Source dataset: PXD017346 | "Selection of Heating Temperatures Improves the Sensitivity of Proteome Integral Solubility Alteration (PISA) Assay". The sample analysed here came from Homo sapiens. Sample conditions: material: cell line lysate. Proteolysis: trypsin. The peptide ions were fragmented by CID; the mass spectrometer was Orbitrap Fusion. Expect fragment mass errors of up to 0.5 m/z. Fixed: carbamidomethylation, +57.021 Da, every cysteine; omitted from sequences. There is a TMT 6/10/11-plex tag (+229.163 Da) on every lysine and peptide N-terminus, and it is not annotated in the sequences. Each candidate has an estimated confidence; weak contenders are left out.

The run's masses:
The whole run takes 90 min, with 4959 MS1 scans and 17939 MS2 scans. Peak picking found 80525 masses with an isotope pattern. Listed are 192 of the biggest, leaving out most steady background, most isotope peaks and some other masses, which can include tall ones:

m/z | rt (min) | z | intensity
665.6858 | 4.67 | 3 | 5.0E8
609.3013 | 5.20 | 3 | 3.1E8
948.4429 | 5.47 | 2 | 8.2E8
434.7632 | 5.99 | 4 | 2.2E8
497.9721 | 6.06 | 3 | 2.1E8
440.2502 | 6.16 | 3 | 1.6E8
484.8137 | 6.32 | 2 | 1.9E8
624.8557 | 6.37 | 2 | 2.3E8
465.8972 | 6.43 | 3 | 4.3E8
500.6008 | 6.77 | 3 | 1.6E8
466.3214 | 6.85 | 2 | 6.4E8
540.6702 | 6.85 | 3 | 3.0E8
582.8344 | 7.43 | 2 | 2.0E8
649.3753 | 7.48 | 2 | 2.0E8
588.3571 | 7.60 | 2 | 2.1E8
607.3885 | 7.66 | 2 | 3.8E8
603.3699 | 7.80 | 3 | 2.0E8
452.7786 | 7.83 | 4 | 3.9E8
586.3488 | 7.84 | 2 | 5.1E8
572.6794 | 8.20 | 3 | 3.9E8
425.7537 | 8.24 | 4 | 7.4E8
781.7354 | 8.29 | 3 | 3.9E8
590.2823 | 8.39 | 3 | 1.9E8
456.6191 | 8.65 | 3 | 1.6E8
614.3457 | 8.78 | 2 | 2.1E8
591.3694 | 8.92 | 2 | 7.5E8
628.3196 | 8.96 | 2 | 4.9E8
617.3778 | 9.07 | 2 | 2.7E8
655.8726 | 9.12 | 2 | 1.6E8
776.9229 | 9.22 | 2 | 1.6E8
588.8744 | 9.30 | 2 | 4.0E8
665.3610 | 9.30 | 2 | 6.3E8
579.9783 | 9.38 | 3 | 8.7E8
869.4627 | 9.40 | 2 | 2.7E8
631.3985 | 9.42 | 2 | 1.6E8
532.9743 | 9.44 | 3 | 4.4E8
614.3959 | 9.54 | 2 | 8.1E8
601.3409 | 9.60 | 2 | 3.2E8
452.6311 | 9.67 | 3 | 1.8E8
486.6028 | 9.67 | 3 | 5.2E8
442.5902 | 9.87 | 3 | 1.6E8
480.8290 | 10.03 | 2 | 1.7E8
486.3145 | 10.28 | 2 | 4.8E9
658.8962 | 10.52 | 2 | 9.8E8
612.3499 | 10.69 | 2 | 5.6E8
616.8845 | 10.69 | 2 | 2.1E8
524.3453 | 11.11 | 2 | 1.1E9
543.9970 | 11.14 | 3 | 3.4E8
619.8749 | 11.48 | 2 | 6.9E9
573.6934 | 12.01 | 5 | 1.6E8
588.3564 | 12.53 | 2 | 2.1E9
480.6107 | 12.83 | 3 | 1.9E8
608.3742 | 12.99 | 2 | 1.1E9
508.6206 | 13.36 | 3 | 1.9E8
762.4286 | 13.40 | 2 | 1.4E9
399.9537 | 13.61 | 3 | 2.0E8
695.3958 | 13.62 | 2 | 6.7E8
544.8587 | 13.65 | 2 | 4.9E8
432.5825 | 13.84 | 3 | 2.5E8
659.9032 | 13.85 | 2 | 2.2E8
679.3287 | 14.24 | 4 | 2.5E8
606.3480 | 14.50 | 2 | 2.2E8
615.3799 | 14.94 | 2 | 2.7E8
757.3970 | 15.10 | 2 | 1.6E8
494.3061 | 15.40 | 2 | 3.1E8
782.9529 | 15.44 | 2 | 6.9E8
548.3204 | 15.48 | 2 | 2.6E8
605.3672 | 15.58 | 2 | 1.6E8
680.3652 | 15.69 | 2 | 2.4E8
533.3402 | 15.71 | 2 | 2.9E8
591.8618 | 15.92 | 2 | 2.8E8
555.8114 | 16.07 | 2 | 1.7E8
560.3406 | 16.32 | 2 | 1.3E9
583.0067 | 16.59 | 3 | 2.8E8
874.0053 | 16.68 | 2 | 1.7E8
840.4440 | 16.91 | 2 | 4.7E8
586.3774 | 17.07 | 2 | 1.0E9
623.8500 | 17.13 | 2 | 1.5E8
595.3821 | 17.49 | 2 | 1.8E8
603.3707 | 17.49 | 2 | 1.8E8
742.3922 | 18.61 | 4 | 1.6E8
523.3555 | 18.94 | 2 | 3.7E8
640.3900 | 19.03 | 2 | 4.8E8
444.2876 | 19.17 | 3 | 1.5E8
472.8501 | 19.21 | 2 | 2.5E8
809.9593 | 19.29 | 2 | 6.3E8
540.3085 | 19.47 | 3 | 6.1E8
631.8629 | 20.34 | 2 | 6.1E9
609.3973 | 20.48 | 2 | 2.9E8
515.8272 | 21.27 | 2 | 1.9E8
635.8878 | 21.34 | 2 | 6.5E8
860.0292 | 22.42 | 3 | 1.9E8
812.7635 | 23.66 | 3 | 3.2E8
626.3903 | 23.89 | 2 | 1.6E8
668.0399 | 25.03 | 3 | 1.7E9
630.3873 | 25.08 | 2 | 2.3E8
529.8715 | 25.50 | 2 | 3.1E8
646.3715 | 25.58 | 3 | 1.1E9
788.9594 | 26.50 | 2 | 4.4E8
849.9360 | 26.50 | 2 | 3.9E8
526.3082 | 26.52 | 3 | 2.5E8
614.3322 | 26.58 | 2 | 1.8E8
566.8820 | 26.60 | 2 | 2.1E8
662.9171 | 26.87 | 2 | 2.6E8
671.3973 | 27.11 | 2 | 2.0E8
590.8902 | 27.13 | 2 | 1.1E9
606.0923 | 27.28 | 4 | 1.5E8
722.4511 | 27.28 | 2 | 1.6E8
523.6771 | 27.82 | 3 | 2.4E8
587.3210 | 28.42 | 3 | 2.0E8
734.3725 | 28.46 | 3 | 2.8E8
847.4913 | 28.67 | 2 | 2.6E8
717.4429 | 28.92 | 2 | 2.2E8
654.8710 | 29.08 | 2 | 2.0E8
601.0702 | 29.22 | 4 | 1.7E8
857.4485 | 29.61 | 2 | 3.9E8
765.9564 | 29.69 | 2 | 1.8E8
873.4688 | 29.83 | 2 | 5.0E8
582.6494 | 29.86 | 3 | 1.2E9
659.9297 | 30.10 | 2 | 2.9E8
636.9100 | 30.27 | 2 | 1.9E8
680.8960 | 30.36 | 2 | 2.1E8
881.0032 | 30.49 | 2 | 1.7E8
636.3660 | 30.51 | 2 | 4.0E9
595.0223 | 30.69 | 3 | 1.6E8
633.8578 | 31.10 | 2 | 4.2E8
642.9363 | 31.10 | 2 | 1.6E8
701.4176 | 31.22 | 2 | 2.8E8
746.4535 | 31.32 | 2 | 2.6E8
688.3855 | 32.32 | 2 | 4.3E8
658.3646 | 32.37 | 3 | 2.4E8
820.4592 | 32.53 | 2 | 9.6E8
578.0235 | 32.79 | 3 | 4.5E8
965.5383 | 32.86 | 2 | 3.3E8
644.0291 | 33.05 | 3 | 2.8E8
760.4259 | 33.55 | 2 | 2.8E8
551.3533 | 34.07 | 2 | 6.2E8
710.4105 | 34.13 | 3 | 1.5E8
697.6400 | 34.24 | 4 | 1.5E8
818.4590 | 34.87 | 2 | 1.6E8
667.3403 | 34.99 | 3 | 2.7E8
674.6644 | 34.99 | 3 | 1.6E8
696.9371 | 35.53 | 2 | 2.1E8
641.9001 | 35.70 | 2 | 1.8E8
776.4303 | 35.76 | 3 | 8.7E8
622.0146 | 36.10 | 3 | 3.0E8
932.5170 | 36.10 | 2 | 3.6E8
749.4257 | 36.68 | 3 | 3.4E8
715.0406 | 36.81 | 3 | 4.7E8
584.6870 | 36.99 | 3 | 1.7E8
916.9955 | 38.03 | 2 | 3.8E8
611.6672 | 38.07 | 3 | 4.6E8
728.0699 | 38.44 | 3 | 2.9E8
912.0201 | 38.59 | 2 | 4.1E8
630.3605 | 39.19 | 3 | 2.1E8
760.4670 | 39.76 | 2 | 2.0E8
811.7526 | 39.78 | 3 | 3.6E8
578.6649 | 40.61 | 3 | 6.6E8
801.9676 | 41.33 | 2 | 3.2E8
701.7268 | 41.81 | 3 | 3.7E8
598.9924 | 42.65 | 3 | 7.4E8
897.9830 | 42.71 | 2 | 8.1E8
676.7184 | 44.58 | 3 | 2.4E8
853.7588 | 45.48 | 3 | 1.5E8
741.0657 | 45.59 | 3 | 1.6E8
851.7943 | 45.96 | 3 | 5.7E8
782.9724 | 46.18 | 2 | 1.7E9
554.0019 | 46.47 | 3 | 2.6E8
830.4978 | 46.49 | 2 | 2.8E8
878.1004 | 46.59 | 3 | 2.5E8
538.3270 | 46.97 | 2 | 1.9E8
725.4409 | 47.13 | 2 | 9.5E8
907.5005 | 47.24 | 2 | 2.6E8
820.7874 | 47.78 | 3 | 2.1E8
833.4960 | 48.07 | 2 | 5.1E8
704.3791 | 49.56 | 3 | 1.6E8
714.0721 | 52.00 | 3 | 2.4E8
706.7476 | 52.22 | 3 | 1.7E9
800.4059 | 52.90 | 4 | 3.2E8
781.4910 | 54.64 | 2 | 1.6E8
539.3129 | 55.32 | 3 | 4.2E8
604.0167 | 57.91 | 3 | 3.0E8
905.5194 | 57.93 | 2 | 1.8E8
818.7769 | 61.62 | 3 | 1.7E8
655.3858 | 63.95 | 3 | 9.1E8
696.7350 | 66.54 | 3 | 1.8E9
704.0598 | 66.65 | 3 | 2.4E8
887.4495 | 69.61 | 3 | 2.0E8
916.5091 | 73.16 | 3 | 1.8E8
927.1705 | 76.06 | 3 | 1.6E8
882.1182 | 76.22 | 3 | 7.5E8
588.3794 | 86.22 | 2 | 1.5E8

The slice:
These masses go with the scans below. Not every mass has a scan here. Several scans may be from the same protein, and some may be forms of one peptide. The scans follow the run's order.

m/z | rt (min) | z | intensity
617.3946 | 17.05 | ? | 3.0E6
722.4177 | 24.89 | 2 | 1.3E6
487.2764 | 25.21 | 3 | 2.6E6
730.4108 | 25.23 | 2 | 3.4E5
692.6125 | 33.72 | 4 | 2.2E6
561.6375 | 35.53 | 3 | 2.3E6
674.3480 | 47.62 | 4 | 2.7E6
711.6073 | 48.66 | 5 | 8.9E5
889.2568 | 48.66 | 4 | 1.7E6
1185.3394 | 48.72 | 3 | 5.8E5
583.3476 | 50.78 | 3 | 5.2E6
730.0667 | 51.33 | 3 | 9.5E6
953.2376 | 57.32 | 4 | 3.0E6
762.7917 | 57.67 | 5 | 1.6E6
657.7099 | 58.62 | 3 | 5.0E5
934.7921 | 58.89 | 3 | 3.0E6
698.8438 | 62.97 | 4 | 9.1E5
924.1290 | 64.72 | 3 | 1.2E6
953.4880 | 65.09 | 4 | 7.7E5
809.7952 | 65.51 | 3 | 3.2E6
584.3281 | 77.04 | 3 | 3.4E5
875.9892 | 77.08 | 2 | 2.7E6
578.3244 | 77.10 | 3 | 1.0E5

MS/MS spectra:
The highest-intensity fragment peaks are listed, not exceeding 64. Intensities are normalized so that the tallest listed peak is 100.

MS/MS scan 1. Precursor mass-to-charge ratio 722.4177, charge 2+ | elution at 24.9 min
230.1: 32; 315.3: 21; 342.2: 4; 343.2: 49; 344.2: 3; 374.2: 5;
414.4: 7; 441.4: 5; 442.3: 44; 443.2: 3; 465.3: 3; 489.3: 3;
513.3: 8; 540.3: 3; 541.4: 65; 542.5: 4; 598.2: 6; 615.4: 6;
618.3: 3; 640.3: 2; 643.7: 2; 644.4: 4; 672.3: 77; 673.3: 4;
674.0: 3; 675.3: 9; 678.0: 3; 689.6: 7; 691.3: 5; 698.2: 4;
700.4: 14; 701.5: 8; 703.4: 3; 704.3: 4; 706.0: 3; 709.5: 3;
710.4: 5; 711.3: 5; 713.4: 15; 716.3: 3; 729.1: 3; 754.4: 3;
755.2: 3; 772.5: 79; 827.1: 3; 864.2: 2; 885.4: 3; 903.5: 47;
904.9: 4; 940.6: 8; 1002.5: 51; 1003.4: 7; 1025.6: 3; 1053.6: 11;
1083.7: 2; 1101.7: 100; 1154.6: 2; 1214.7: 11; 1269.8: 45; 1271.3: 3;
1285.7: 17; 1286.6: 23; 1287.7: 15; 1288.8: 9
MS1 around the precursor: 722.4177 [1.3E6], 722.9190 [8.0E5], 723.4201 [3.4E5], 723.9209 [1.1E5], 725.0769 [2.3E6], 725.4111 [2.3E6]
Suggested sequence: IVVMPGGGITDR (0.90)
Source protein: Copper homeostasis protein cutC homolog (CUTC, Q9NTM9)
Identified fragments:
| m/z | ion |
|---|---|
| 315.3 | a1 |
| 343.2 | b1 |
| 374.2 | y3-NH3 |
| 414.4 | a2 |
| 442.3 | b2 |
| 443.2 | b2+i |
| 513.3 | a3 |
| 541.4 | b3 |
| 542.5 | b3+i |
| 618.3 | y6 |
| 644.4 | a4 |
| 672.3 | b4 |
| 673.3 | b4+i |
| 675.3 | y7 |
| 713.4 | p-H2O^2 |
| 754.4 | y8-H2O |
| 772.5 | y8 |
| 885.4 | y9-H2O |
| 903.5 | y9 |
| 940.6 | b8 |
| 1002.5 | y10 |
| 1003.4 | y10+i |
| 1025.6 | a9 |
| 1053.6 | b9 |
| 1101.7 | y11 |
| 1154.6 | b10 |
| 1269.8 | b11 |

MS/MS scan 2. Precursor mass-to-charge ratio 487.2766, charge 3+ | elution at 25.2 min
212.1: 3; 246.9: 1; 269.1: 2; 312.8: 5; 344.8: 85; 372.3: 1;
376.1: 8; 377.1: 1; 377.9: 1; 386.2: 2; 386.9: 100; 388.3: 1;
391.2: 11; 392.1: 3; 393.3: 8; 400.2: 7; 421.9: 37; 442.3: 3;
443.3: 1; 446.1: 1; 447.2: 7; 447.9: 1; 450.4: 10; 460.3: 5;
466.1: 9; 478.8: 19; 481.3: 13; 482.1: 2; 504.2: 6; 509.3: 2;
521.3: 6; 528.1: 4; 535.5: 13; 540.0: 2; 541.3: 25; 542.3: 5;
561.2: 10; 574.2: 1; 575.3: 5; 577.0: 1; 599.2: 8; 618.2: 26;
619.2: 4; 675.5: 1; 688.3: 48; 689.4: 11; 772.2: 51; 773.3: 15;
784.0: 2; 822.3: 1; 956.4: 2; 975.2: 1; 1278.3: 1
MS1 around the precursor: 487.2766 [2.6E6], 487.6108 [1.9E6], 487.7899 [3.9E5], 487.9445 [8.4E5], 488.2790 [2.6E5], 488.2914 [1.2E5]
Compared with scan 1, this peptide measures about 15.99 Da heavier. Recurring here: that scan's b2, b3, y6 and y8. Moved by the same mass: scan 1's b4 to 688.3.
Suggested sequence: IVVM[+15.9949]PGGGITDR (0.99)
Source protein: Copper homeostasis protein cutC homolog (CUTC, Q9NTM9)
Identified fragments:
| m/z | ion |
|---|---|
| 344.8 | b4^2 |
| 386.9 | y8^2 |
| 391.2 | y3 |
| 392.1 | y3+i |
| 393.3 | b5^2 |
| 421.9 | b6^2 |
| 442.3 | b2 |
| 443.3 | b2+i |
| 450.4 | b7^2 |
| 460.3 | y9^2 |
| 478.8 | b8^2 |
| 481.3 | p-H2O^3 |
| 504.2 | y4 |
| 535.5 | b9^2 |
| 541.3 | b3 |
| 542.3 | b3+i |
| 561.2 | y5 |
| 618.2 | y6 |
| 619.2 | y6+i |
| 688.3 | b4 |
| 689.4 | b4+i |
| 772.2 | y8 |
| 773.3 | y8+i |

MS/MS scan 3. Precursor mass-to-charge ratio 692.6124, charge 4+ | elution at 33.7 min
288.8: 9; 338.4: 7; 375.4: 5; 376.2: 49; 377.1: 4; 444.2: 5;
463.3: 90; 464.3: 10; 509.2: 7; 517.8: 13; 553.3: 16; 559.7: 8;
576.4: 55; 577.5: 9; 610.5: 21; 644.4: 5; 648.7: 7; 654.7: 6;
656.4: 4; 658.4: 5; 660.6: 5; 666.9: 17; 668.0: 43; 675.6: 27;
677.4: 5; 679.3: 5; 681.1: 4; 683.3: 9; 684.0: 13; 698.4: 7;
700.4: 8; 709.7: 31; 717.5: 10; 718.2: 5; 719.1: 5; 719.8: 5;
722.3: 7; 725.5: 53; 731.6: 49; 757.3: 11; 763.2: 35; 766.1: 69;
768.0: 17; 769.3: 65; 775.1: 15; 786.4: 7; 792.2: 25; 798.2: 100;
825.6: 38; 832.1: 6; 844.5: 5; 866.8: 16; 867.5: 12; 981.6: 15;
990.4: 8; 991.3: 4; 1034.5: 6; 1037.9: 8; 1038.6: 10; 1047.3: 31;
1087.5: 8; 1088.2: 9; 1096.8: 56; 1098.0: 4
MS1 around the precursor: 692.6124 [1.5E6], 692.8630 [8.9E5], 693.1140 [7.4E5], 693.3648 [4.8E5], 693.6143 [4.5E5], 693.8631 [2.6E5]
Suggested sequence: ADCPTMEAQTTLTTNDIVISK (0.99)
Source protein: Protein Red (IK, Q13123)
Identified fragments:
| m/z | ion |
|---|---|
| 288.8 | y3^2 or b3^2 |
| 338.4 | y4^2 |
| 376.2 | y1 |
| 377.1 | y1+i |
| 463.3 | y2 |
| 464.3 | y2+i |
| 517.8 | b7^2 |
| 553.3 | b8^2 |
| 576.4 | y3 or b3 |
| 610.5 | y9^2 |
| 666.9 | y10^2 |
| 668.0 | b10^2 |
| 675.6 | y4 |
| 709.7 | b11-H2O^2 |
| 717.5 | y11^2 |
| 766.1 | b12-H2O^2 |
| 768.0 | y12^2 |
| 775.1 | b12^2 |
| 825.6 | b13^2 |
| 832.1 | y13^2 |
| 867.5 | y14^2 |
| 981.6 | b16-H2O^2 |
| 990.4 | b16^2 |
| 1034.5 | b7 |
| 1047.3 | b17^2 |
| 1096.8 | y18^2 or b18^2 |

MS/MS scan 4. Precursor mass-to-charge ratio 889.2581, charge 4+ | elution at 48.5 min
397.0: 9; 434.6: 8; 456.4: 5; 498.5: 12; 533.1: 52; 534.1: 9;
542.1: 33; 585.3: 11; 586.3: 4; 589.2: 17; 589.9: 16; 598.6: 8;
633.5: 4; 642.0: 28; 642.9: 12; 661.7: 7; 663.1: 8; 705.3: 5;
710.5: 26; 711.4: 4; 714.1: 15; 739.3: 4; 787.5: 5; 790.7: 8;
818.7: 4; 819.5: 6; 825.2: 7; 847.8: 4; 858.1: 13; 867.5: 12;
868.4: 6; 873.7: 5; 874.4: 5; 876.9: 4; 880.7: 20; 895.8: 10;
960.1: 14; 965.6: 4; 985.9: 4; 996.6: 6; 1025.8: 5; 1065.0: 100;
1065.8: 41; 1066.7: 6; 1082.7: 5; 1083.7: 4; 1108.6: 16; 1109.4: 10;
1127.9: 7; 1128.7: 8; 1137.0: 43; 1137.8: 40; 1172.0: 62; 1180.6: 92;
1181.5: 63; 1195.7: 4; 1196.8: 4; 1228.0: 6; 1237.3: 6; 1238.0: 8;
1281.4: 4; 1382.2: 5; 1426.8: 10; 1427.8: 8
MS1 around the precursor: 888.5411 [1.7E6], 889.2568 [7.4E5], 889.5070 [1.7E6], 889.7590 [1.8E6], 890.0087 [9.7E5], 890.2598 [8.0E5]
Suggested sequence: ILEGPQQSLSGSPLQPIPASPPPQIPPGLRPR (0.99)
Source protein: DNA-directed RNA polymerase I subunit RPA34 (POLR1G, O15446)
Identified fragments:
| m/z | ion |
|---|---|
| 397.0 | y7^2 |
| 456.4 | b2 |
| 498.5 | b7^2 |
| 542.1 | b8^2 |
| 585.3 | b3 |
| 586.3 | b3+i |
| 598.6 | y5 or b9^2 |
| 663.1 | y12^2 |
| 714.1 | b12^2 |
| 790.7 | y15^2 |
| 867.5 | b6 |
| 868.4 | b6+i |
| 895.8 | y17^2 |
| 1065.0 | y20^2 |
| 1082.7 | b8 |
| 1083.7 | b8+i |
| 1108.6 | y21^2 |
| 1137.0 | y22^2 |
| 1180.6 | y23^2 |
| 1195.7 | b9 |
| 1426.8 | b12 |
| 1427.8 | b12+i |

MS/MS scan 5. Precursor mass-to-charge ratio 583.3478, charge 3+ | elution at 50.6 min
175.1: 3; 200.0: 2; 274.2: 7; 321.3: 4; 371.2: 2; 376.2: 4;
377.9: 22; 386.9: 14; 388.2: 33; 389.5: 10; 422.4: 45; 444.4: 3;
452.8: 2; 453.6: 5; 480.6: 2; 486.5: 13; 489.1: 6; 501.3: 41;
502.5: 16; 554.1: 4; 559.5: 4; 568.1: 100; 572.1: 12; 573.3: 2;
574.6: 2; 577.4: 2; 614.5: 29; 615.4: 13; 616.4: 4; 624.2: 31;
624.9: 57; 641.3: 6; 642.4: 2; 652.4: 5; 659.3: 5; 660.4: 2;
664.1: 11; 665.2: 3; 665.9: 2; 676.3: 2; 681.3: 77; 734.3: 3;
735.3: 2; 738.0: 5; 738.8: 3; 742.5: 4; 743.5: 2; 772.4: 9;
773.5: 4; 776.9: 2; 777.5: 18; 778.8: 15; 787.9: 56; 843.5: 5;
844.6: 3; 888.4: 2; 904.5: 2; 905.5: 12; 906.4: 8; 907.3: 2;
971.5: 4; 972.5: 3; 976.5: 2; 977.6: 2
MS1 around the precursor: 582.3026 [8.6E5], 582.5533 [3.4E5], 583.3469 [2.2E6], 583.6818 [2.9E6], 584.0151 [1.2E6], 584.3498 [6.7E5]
Suggested sequence: AASISLAQYLINVR (0.99)
Source protein: Poly(rC)-binding protein 2 (PCBP2, Q15366)
Identified fragments:
| m/z | ion |
|---|---|
| 175.1 | y1 |
| 274.2 | y2 |
| 386.9 | b6^2 |
| 388.2 | y3 |
| 422.4 | b7^2 |
| 486.5 | b8^2 |
| 501.3 | y4 |
| 502.5 | y4+i |
| 568.1 | b9^2 |
| 614.5 | y5 |
| 615.4 | y5+i |
| 624.2 | b10^2 |
| 641.3 | b5-H2O |
| 642.4 | b5-H2O+i |
| 659.3 | b5 |
| 660.4 | b5+i |
| 681.3 | b11^2 |
| 738.0 | b12^2 |
| 772.4 | b6 |
| 773.5 | b6+i |
| 777.5 | y6 |
| 787.9 | b13^2 |
| 843.5 | b7 |
| 905.5 | y7 |
| 906.4 | y7+i |
| 971.5 | b8 |
| 972.5 | b8+i |
| 976.5 | y8 |
| 977.6 | y8+i |

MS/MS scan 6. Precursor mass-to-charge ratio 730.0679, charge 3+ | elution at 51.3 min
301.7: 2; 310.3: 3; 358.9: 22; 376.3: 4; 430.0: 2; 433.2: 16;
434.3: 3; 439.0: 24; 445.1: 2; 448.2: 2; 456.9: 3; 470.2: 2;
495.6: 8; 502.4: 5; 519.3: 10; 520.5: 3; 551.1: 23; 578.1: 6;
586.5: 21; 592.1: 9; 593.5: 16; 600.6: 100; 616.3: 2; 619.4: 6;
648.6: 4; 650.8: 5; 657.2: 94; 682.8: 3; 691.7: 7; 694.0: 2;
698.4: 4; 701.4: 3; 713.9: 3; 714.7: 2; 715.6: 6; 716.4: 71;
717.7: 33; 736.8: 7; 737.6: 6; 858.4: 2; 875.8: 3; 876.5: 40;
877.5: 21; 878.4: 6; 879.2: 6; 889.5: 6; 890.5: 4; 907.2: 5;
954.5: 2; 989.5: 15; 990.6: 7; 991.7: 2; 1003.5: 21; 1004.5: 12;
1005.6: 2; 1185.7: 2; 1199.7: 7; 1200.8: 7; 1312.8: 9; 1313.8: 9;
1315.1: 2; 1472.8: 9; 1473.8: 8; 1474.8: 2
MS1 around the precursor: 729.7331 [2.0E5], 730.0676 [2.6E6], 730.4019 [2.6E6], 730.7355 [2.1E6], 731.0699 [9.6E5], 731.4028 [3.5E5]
Suggested sequence: AFAPICNPVLCPWGK (0.99)
Source protein: S-formylglutathione hydrolase (ESD, P10768)
Identified fragments:
| m/z | ion |
|---|---|
| 310.3 | y3^2 |
| 358.9 | y4^2 |
| 376.3 | y1 |
| 433.2 | y2 |
| 434.3 | y2+i |
| 439.0 | y5^2 |
| 448.2 | b2 |
| 502.4 | b7^2 |
| 519.3 | b3 |
| 520.5 | b3+i |
| 551.1 | b8^2 |
| 593.5 | y8^2 |
| 600.6 | b9^2 |
| 616.3 | b4 |
| 619.4 | y3 |
| 657.2 | b10^2 |
| 698.4 | y4-H2O |
| 701.4 | a5 |
| 716.4 | y4 |
| 736.8 | b11^2 |
| 858.4 | y5-H2O |
| 876.5 | y5 |
| 877.5 | y5+i |
| 889.5 | b6 |
| 890.5 | b6+i |
| 907.2 | b14^2 |
| 989.5 | y6 |
| 990.6 | y6+i |
| 1003.5 | b7 |
| 1004.5 | b7+i |
| 1185.7 | y8 |
| 1199.7 | b9 |
| 1200.8 | b9+i |
| 1312.8 | b10 |
| 1313.8 | b10+i |
| 1472.8 | b11 |
| 1473.8 | b11+i |

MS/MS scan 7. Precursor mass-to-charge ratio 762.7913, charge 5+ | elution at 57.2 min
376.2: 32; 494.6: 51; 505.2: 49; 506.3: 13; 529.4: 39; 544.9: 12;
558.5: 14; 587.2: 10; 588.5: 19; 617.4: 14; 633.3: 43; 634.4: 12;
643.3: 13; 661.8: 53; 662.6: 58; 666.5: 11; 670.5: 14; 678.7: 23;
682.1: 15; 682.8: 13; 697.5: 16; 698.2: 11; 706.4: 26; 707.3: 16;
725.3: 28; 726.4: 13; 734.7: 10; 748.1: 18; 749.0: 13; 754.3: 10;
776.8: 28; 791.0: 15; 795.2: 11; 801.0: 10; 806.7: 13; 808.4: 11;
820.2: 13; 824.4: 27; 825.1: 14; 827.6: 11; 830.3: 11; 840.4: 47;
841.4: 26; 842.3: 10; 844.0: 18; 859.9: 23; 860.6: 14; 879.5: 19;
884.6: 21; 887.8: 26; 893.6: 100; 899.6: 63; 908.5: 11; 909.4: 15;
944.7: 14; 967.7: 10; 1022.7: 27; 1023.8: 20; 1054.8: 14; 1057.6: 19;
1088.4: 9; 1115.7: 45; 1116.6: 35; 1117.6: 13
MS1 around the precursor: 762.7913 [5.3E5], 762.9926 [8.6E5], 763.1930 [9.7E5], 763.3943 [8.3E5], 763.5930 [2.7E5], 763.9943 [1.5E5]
Suggested sequence: GLEPVDFQPQAGFAAEGVESGTAFSDINLQEK (0.99)
Source protein: CXXC motif containing zinc binding protein (CZIB, Q9NWV4)
Identified fragments:
| m/z | ion |
|---|---|
| 376.2 | y1 |
| 505.2 | y2 |
| 506.3 | y2+i |
| 529.4 | b3 |
| 633.3 | y3 |
| 634.4 | y3+i |
| 661.8 | y9^2 |
| 840.4 | b6 |
| 841.4 | b6+i |
| 860.6 | y5 |
| 1115.7 | b8 |
| 1116.6 | b8+i |

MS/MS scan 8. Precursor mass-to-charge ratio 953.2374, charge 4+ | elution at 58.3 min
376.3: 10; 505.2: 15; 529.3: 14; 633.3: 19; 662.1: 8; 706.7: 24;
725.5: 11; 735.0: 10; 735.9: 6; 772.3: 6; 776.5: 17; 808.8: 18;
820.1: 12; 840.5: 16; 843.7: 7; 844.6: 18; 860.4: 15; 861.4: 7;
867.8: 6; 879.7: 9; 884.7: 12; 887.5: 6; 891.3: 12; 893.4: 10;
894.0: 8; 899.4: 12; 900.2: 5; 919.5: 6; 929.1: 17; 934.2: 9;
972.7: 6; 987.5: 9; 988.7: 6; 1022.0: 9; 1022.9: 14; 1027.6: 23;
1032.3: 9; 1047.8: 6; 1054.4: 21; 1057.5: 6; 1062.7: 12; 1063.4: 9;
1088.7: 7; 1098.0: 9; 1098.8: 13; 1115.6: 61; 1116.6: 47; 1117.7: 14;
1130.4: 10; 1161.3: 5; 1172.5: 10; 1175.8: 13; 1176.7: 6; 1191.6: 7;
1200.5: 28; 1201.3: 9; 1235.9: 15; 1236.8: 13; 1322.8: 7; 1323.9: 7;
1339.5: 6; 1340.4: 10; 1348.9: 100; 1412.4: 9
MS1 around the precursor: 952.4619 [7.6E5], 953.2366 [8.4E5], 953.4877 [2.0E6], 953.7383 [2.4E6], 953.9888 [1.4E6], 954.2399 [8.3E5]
Same neutral mass as scan 7, at another charge. Shared peaks include scan 7's b3, b6, b8, y1, y2, y3, y5 and y9^2.
Suggested sequence: GLEPVDFQPQAGFAAEGVESGTAFSDINLQEK (0.99)
Source protein: CXXC motif containing zinc binding protein (CZIB, Q9NWV4)
Identified fragments:
| m/z | ion |
|---|---|
| 376.3 | y1 |
| 505.2 | y2 |
| 529.3 | b3 |
| 633.3 | y3 |
| 662.1 | y9^2 |
| 725.5 | b5 |
| 735.0 | b12^2 |
| 776.5 | y12^2 |
| 820.1 | y13^2 |
| 840.5 | b6 |
| 860.4 | y5 |
| 861.4 | y5+i |
| 884.7 | y14^2 |
| 934.2 | y15^2 |
| 972.7 | b17^2 |
| 987.5 | b7 |
| 1022.0 | b18^2 |
| 1062.7 | y18^2 |
| 1088.7 | y7 |
| 1098.0 | y19^2 |
| 1115.6 | b8 |
| 1116.6 | b8+i |
| 1175.8 | y8 |
| 1176.7 | y8+i |
| 1235.9 | y22^2 or b23-H2O^2 |
| 1322.8 | y9 |
| 1323.9 | y9+i |
| 1412.4 | y25^2 |

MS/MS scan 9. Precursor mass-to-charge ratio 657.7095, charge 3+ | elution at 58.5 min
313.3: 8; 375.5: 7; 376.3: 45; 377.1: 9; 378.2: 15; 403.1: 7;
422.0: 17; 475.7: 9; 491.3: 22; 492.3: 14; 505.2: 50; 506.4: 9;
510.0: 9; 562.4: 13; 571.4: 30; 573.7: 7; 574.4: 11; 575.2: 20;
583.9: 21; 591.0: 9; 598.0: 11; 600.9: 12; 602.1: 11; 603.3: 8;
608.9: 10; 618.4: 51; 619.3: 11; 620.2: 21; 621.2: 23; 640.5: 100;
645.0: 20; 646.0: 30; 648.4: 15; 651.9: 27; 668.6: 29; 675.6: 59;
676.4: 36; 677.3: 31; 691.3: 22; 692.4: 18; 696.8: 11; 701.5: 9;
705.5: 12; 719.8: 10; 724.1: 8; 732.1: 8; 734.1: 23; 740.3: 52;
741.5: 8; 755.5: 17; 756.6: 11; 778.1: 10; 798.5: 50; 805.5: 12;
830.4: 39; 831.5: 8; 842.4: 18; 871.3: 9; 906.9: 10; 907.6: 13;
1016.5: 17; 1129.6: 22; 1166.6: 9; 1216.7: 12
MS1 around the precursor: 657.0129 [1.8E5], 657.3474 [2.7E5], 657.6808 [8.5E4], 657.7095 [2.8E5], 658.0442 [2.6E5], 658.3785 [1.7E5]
Suggested sequence: MVLQEWLSHLEK (0.99)
Source protein: BLOC-2 complex member HPS5 (HPS5, Q9UPZ3)
Identified fragments:
| m/z | ion |
|---|---|
| 376.3 | y1 |
| 377.1 | y1+i |
| 378.2 | y4^2 |
| 505.2 | y2 |
| 506.4 | y2+i |
| 562.4 | y7-H2O^2 |
| 571.4 | y7^2 |
| 608.9 | b8^2 |
| 618.4 | y3 |
| 619.3 | y3+i |
| 651.9 | p-H2O^3 |
| 701.5 | b4 |
| 734.1 | b10^2 |
| 755.5 | y4 |
| 798.5 | b11^2 |
| 830.4 | b5 |
| 831.5 | b5+i |
| 842.4 | y5 |
| 1016.5 | b6 |
| 1129.6 | b7 |
| 1216.7 | b8 |

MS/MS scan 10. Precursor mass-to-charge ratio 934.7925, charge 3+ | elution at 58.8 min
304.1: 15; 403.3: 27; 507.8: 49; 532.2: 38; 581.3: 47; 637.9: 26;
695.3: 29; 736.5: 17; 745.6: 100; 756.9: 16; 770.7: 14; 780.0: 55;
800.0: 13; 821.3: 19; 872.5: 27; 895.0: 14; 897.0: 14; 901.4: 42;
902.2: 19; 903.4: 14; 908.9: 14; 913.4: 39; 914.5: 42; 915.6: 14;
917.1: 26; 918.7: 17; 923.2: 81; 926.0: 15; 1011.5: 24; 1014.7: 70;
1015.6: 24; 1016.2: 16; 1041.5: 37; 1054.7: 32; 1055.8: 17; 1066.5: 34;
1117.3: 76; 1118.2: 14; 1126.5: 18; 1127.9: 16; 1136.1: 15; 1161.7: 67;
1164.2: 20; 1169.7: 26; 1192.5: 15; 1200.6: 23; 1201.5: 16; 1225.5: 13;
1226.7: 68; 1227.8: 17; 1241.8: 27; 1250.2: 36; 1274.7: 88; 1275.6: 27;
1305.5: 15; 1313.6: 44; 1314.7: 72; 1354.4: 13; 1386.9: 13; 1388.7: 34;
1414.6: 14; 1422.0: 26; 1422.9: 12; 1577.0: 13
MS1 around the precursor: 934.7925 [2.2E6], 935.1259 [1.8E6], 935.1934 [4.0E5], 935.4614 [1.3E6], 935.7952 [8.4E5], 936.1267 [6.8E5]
Suggested sequence: SDPLCVLFLNTSGQQW[+31.9898]YEVER (0.90)
Source protein: Copine-3 (CPNE3, O75131)
Identified fragments:
| m/z | ion |
|---|---|
| 304.1 | y2 |
| 403.3 | y3 |
| 532.2 | y4 |
| 695.3 | y5 |
| 736.5 | b11-H2O^2 |
| 745.6 | b11^2 |
| 780.0 | b12-H2O^2 |
| 821.3 | y13^2 |
| 872.5 | b14-H2O^2 |
| 895.0 | y14^2 |
| 901.4 | b6 |
| 902.2 | b6+i |
| 913.4 | y6 |
| 1014.7 | b7 |
| 1015.6 | b7+i |
| 1041.5 | y7 |
| 1054.7 | b16^2 |
| 1136.1 | b17^2 |
| 1161.7 | b8 |
| 1169.7 | y8 |
| 1200.6 | b18^2 |
| 1226.7 | y9 |
| 1227.8 | y9+i |
| 1250.2 | b19^2 |
| 1274.7 | b9 |
| 1275.6 | b9+i |
| 1313.6 | y10 |
| 1314.7 | b20^2 |
| 1388.7 | b10 |
| 1414.6 | y11 |
| 1577.0 | b12 |

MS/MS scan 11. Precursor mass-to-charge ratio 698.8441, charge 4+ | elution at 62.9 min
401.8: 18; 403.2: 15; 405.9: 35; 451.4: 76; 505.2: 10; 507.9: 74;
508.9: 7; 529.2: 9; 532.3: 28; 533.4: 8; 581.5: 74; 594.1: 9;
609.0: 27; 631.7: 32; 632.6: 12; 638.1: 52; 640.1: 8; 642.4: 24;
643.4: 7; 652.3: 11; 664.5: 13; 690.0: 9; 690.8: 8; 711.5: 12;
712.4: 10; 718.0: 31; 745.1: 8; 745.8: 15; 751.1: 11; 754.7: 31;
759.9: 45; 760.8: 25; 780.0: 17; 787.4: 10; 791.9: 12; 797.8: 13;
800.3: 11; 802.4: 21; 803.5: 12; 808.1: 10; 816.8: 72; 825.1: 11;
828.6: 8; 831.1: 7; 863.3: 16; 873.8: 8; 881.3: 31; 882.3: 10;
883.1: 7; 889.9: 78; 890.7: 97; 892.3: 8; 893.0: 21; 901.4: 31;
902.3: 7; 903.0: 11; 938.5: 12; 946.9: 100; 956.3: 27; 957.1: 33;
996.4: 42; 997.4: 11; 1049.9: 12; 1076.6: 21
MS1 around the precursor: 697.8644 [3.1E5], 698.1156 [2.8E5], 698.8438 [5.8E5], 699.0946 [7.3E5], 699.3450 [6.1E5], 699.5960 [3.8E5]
Against scan 10, this peptide measures about 10.01 Da lighter. The peaks in common include that scan's b6 and y3. Moved by the same mass, divided by the ion's charge: scan 10's y13^2 to 816.8, y14^2 to 889.9.
Suggested sequence: SDPLCVLFLNTSGQQWYEVER with a sodium ion in place of a proton (+21.982 Da) (unlocalised) (0.90)
Source protein: Copine-3 (CPNE3, O75131)
Identified fragments:
| m/z | ion |
|---|---|
| 403.2 | y3 |
| 529.2 | b3 |
| 609.0 | y9^2 |
| 642.4 | b4 |
| 643.4 | b4+i |
| 652.3 | y10^2 |
| 759.9 | y12^2 |
| 802.4 | b5 |
| 803.5 | b5+i |
| 816.8 | y13^2 |
| 881.3 | b14^2 |
| 889.9 | y14^2 |
| 901.4 | b6 |
| 902.3 | b6+i |
| 946.9 | y15^2 |
| 996.4 | y16^2 |

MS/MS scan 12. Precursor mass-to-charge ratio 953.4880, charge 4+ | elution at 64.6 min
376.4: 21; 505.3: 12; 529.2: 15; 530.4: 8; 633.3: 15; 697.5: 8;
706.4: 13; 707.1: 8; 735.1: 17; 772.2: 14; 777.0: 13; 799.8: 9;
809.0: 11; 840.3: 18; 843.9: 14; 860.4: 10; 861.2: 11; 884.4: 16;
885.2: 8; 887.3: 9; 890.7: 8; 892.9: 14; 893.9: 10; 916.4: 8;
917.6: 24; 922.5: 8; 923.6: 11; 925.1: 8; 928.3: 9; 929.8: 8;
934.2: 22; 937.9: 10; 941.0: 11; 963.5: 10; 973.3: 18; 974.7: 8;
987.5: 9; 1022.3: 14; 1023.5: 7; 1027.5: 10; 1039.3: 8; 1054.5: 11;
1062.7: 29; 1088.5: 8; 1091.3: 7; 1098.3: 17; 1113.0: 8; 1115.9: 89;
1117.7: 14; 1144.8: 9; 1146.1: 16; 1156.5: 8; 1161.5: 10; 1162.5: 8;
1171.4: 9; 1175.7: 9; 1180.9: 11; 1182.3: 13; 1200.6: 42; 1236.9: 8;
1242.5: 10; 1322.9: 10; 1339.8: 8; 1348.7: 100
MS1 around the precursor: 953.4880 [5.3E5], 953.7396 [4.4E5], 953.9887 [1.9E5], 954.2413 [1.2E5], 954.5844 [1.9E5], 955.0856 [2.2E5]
Suggested sequence: GLEPVDFQPQAGFAAEGVESGTAFSDINLQEK at M+1 (0.90)
Source protein: CXXC motif containing zinc binding protein (CZIB, Q9NWV4)
Identified fragments:
| m/z | ion |
|---|---|
| 376.4 | y1 |
| 505.3 | y2 |
| 529.2 | b3 |
| 633.3 | y3 |
| 840.3 | b6 |
| 860.4 | y5 |
| 884.4 | y14^2 |
| 934.2 | y15^2 |
| 963.5 | b17-H2O^2 |
| 987.5 | b7 |
| 1022.3 | b18^2 |
| 1027.5 | y17^2 |
| 1062.7 | y18^2 |
| 1088.5 | y7 |
| 1098.3 | y19^2 |
| 1171.4 | y20^2 |
| 1175.7 | y8 |

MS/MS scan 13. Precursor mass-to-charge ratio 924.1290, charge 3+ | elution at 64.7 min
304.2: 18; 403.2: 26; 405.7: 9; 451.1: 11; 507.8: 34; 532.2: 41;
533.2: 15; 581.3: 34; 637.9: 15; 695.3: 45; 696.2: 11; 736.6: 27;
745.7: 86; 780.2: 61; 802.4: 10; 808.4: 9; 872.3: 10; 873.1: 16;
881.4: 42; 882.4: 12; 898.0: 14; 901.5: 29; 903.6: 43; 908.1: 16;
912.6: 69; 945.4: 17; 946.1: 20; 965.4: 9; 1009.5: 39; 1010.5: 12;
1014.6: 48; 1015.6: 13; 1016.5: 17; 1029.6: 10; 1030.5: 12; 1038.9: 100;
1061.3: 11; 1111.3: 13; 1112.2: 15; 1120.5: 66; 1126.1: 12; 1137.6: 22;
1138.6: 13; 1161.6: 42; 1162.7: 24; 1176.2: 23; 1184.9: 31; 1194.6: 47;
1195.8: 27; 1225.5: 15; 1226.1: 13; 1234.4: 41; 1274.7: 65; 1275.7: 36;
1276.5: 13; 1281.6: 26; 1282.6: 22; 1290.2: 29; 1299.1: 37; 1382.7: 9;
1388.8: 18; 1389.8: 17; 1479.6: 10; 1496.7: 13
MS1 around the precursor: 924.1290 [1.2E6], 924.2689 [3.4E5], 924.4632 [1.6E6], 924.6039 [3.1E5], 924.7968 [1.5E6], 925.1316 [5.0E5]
Relative to scan 11, the neutral mass is about 21.98 Da lighter. The peaks in common include scan 11's b5, b6 and y3.
Suggested sequence: SDPLCVLFLNTSGQQWYEVER (0.99)
Source protein: Copine-3 (CPNE3, O75131)
Identified fragments:
| m/z | ion |
|---|---|
| 304.2 | y2 |
| 403.2 | y3 |
| 507.8 | b7^2 |
| 532.2 | y4 |
| 533.2 | y4+i |
| 695.3 | y5 |
| 696.2 | y5+i |
| 736.6 | b11-H2O^2 |
| 745.7 | b11^2 |
| 780.2 | b12-H2O^2 |
| 802.4 | b5 |
| 808.4 | b13-H2O^2 |
| 881.4 | y6 |
| 882.4 | y6+i |
| 901.5 | b6 |
| 945.4 | b15^2 |
| 1009.5 | y7 |
| 1010.5 | y7+i |
| 1014.6 | b7 |
| 1015.6 | b7+i |
| 1029.6 | b16-H2O^2 |
| 1038.9 | b16^2 |
| 1111.3 | b17-H2O^2 |
| 1120.5 | b17^2 or y8-NH3 |
| 1137.6 | y8 |
| 1138.6 | y8+i |
| 1161.6 | b8 |
| 1162.7 | b8+i |
| 1184.9 | b18^2 |
| 1194.6 | y9 |
| 1234.4 | b19^2 |
| 1274.7 | b9 |
| 1275.7 | b9+i |
| 1281.6 | y10 |
| 1282.6 | y10+i |
| 1299.1 | b20^2 |
| 1382.7 | y11 |
| 1388.8 | b10 |
| 1389.8 | b10+i |
| 1479.6 | y12-NH3 |
| 1496.7 | y12 |

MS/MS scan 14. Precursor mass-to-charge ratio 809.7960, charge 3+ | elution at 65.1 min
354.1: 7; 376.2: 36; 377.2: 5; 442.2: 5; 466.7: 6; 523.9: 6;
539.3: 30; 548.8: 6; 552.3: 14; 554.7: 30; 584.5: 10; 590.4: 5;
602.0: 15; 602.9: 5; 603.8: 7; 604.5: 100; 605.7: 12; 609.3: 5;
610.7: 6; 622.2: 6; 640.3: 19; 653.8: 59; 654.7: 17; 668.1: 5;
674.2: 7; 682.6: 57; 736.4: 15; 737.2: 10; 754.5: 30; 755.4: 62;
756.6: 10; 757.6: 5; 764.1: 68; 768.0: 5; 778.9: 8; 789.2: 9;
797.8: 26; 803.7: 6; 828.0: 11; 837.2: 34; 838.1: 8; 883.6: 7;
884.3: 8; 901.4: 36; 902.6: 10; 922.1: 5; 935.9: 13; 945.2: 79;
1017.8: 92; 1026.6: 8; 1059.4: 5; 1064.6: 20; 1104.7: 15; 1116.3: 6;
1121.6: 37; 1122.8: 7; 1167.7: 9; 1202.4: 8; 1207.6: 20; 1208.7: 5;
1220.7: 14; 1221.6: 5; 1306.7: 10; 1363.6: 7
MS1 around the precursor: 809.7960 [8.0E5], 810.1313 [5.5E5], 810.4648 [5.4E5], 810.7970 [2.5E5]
Suggested sequence: VLAEIPQQVVGYFNTYK (0.99)
Source protein: Copine-3 (CPNE3, O75131)
Identified fragments:
| m/z | ion |
|---|---|
| 376.2 | y1 |
| 377.2 | y1+i |
| 442.2 | b2 |
| 539.3 | y2 |
| 554.7 | b8^2 |
| 602.0 | y8-H2O^2 |
| 604.5 | b9^2 |
| 610.7 | y8^2 |
| 640.3 | y3 |
| 653.8 | b10^2 |
| 682.6 | b11^2 |
| 736.4 | y4-H2O |
| 754.5 | y4 |
| 755.4 | b5 |
| 756.6 | b5+i |
| 764.1 | b12^2 |
| 828.0 | y12-H2O^2 |
| 837.2 | y12^2 |
| 883.6 | y5-H2O |
| 901.4 | y5 |
| 902.6 | y5+i |
| 935.9 | b15-H2O^2 |
| 945.2 | b15^2 |
| 1017.8 | b16-H2O^2 |
| 1026.6 | b16^2 |
| 1064.6 | y6 |
| 1121.6 | y7 |
| 1122.8 | y7+i |
| 1207.6 | b9 |
| 1208.7 | b9+i |
| 1220.7 | y8 |
| 1221.6 | y8+i |
| 1306.7 | b10 |
| 1363.6 | b11 |

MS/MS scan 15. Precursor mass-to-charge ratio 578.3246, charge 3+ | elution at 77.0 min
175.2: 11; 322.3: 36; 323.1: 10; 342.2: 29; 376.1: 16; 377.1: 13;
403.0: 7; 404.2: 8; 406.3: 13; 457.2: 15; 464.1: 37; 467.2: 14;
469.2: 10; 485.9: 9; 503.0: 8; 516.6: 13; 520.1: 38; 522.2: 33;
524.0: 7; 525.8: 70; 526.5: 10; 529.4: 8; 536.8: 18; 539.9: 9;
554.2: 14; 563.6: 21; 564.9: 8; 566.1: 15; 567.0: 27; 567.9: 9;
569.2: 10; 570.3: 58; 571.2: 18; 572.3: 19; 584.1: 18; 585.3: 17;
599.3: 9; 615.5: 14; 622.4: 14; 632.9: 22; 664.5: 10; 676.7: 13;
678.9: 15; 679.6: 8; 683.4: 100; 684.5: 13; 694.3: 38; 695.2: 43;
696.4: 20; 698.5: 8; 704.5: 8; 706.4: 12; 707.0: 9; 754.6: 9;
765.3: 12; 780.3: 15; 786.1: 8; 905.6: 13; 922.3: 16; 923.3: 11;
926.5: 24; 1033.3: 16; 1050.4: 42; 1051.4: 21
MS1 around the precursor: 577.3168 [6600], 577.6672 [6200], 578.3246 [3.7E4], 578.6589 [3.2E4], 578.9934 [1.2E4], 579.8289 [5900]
Suggested sequence: VQLLQDLQD[-18.0106]FFR (0.85)
Source protein: SLIT-ROBO Rho GTPase-activating protein 2 (SRGAP2, O75044) (or a close relative)
Identified fragments:
| m/z | ion |
|---|---|
| 175.2 | y1 |
| 322.3 | y2 |
| 404.2 | y6^2 |
| 457.2 | b2 |
| 464.1 | b6^2 |
| 469.2 | y3 |
| 520.1 | b7^2 |
| 525.8 | y8^2 |
| 570.3 | b3 |
| 571.2 | b3+i |
| 572.3 | p-H2O^3 |
| 632.9 | b9^2 |
| 683.4 | b4 |
| 684.5 | b4+i |
| 694.3 | y5 |
| 706.4 | b10^2 |
| 922.3 | y7 |
| 923.3 | y7+i |
| 926.5 | b6 |
| 1050.4 | y8 |
| 1051.4 | y8+i |

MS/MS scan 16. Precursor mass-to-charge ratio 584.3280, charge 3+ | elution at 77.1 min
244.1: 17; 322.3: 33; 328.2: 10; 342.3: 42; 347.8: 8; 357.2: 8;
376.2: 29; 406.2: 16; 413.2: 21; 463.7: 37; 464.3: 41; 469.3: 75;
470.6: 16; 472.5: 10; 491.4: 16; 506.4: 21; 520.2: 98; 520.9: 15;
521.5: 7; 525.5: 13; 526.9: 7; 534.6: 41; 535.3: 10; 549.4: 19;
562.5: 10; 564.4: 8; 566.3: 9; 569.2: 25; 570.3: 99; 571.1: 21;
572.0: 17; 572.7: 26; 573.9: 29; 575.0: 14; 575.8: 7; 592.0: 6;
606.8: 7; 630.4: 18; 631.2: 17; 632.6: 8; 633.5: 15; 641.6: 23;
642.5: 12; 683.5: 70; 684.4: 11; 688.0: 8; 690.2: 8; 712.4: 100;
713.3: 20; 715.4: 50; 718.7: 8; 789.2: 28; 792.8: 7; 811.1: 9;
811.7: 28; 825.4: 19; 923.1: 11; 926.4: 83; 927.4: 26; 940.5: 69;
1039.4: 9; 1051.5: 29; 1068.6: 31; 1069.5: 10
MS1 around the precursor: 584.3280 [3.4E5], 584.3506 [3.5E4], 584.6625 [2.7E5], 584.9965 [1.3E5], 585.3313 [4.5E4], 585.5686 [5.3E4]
Against scan 15, this peptide measures about 18.01 Da heavier. Recurring here: scan 15's b3, b4, b6, b6^2, b7^2, y2 and y3. Shifted by that mass, divided by the ion's charge: scan 15's b10^2 to 715.4, y5 to 712.4, y6^2 to 413.2, y7 to 940.5, y8 to 1068.6.
Suggested sequence: VQLLQDLQDFFR (0.99)
Source protein: SLIT-ROBO Rho GTPase-activating protein 2 (SRGAP2, O75044) (or a close relative)
Identified fragments:
| m/z | ion |
|---|---|
| 322.3 | y2 |
| 342.3 | b4^2 |
| 357.2 | y5^2 |
| 413.2 | y6^2 |
| 463.7 | b6^2 |
| 469.3 | y3 |
| 520.2 | b7^2 |
| 534.6 | y8^2 |
| 566.3 | y4-H2O |
| 570.3 | b3 |
| 571.1 | b3+i |
| 683.5 | b4 |
| 684.4 | b4+i |
| 712.4 | y5 |
| 713.3 | y5+i |
| 715.4 | b10^2 |
| 789.2 | b11^2 |
| 825.4 | y6 |
| 926.4 | b6 |
| 927.4 | b6+i |
| 940.5 | y7 |
| 1051.5 | y8-NH3 |
| 1068.6 | y8 |
| 1069.5 | y8+i |

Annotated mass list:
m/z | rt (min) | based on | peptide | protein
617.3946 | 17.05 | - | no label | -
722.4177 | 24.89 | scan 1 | IVVMPGGGITDR | CUTC
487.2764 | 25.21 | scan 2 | IVVM[+15.9949]PGGGITDR | CUTC
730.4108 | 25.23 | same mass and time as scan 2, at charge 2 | IVVM[+15.9949]PGGGITDR | CUTC
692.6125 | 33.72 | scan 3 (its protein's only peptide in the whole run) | ADCPTMEAQTTLTTNDIVISK | IK (rests on one peptide)
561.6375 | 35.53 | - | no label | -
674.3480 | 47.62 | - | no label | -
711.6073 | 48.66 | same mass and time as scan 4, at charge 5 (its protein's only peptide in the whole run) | ILEGPQQSLSGSPLQPIPASPPPQIPPGLRPR | POLR1G (rests on one peptide)
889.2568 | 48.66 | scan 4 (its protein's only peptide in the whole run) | ILEGPQQSLSGSPLQPIPASPPPQIPPGLRPR | POLR1G (rests on one peptide)
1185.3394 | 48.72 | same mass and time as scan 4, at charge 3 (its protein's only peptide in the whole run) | ILEGPQQSLSGSPLQPIPASPPPQIPPGLRPR | POLR1G (rests on one peptide)
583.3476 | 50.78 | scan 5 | AASISLAQYLINVR | PCBP2
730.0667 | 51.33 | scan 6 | AFAPICNPVLCPWGK | ESD
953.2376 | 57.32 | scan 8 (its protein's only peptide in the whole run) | GLEPVDFQPQAGFAAEGVESGTAFSDINLQEK | CZIB (rests on one peptide)
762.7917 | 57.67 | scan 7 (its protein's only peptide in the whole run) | GLEPVDFQPQAGFAAEGVESGTAFSDINLQEK | CZIB (rests on one peptide)
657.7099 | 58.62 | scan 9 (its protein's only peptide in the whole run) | MVLQEWLSHLEK | HPS5 (rests on one peptide)
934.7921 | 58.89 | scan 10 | SDPLCVLFLNTSGQQW[+31.9898]YEVER | CPNE3
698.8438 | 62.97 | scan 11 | SDPLCVLFLNTSGQQWYEVER plus a sodium ion in place of a proton (+21.982 Da), site not determined | CPNE3
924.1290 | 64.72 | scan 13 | SDPLCVLFLNTSGQQWYEVER | CPNE3
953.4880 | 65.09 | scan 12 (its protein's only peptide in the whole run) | GLEPVDFQPQAGFAAEGVESGTAFSDINLQEK at M+1 | CZIB (rests on one peptide)
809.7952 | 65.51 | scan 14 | VLAEIPQQVVGYFNTYK | CPNE3
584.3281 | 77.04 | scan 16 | VQLLQDLQDFFR | SRGAP2 (or a close relative)
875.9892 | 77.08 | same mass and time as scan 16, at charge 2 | VQLLQDLQDFFR | SRGAP2 (or a close relative)
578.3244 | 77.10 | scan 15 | VQLLQDLQD[-18.0106]FFR | SRGAP2 (or a close relative)

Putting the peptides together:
- Scans 10, 11, 13 and 14: 2 peptides of Copine-3 (CPNE3, O75131). These scans cover residues 27-47 and 507-523 of its 537 residues.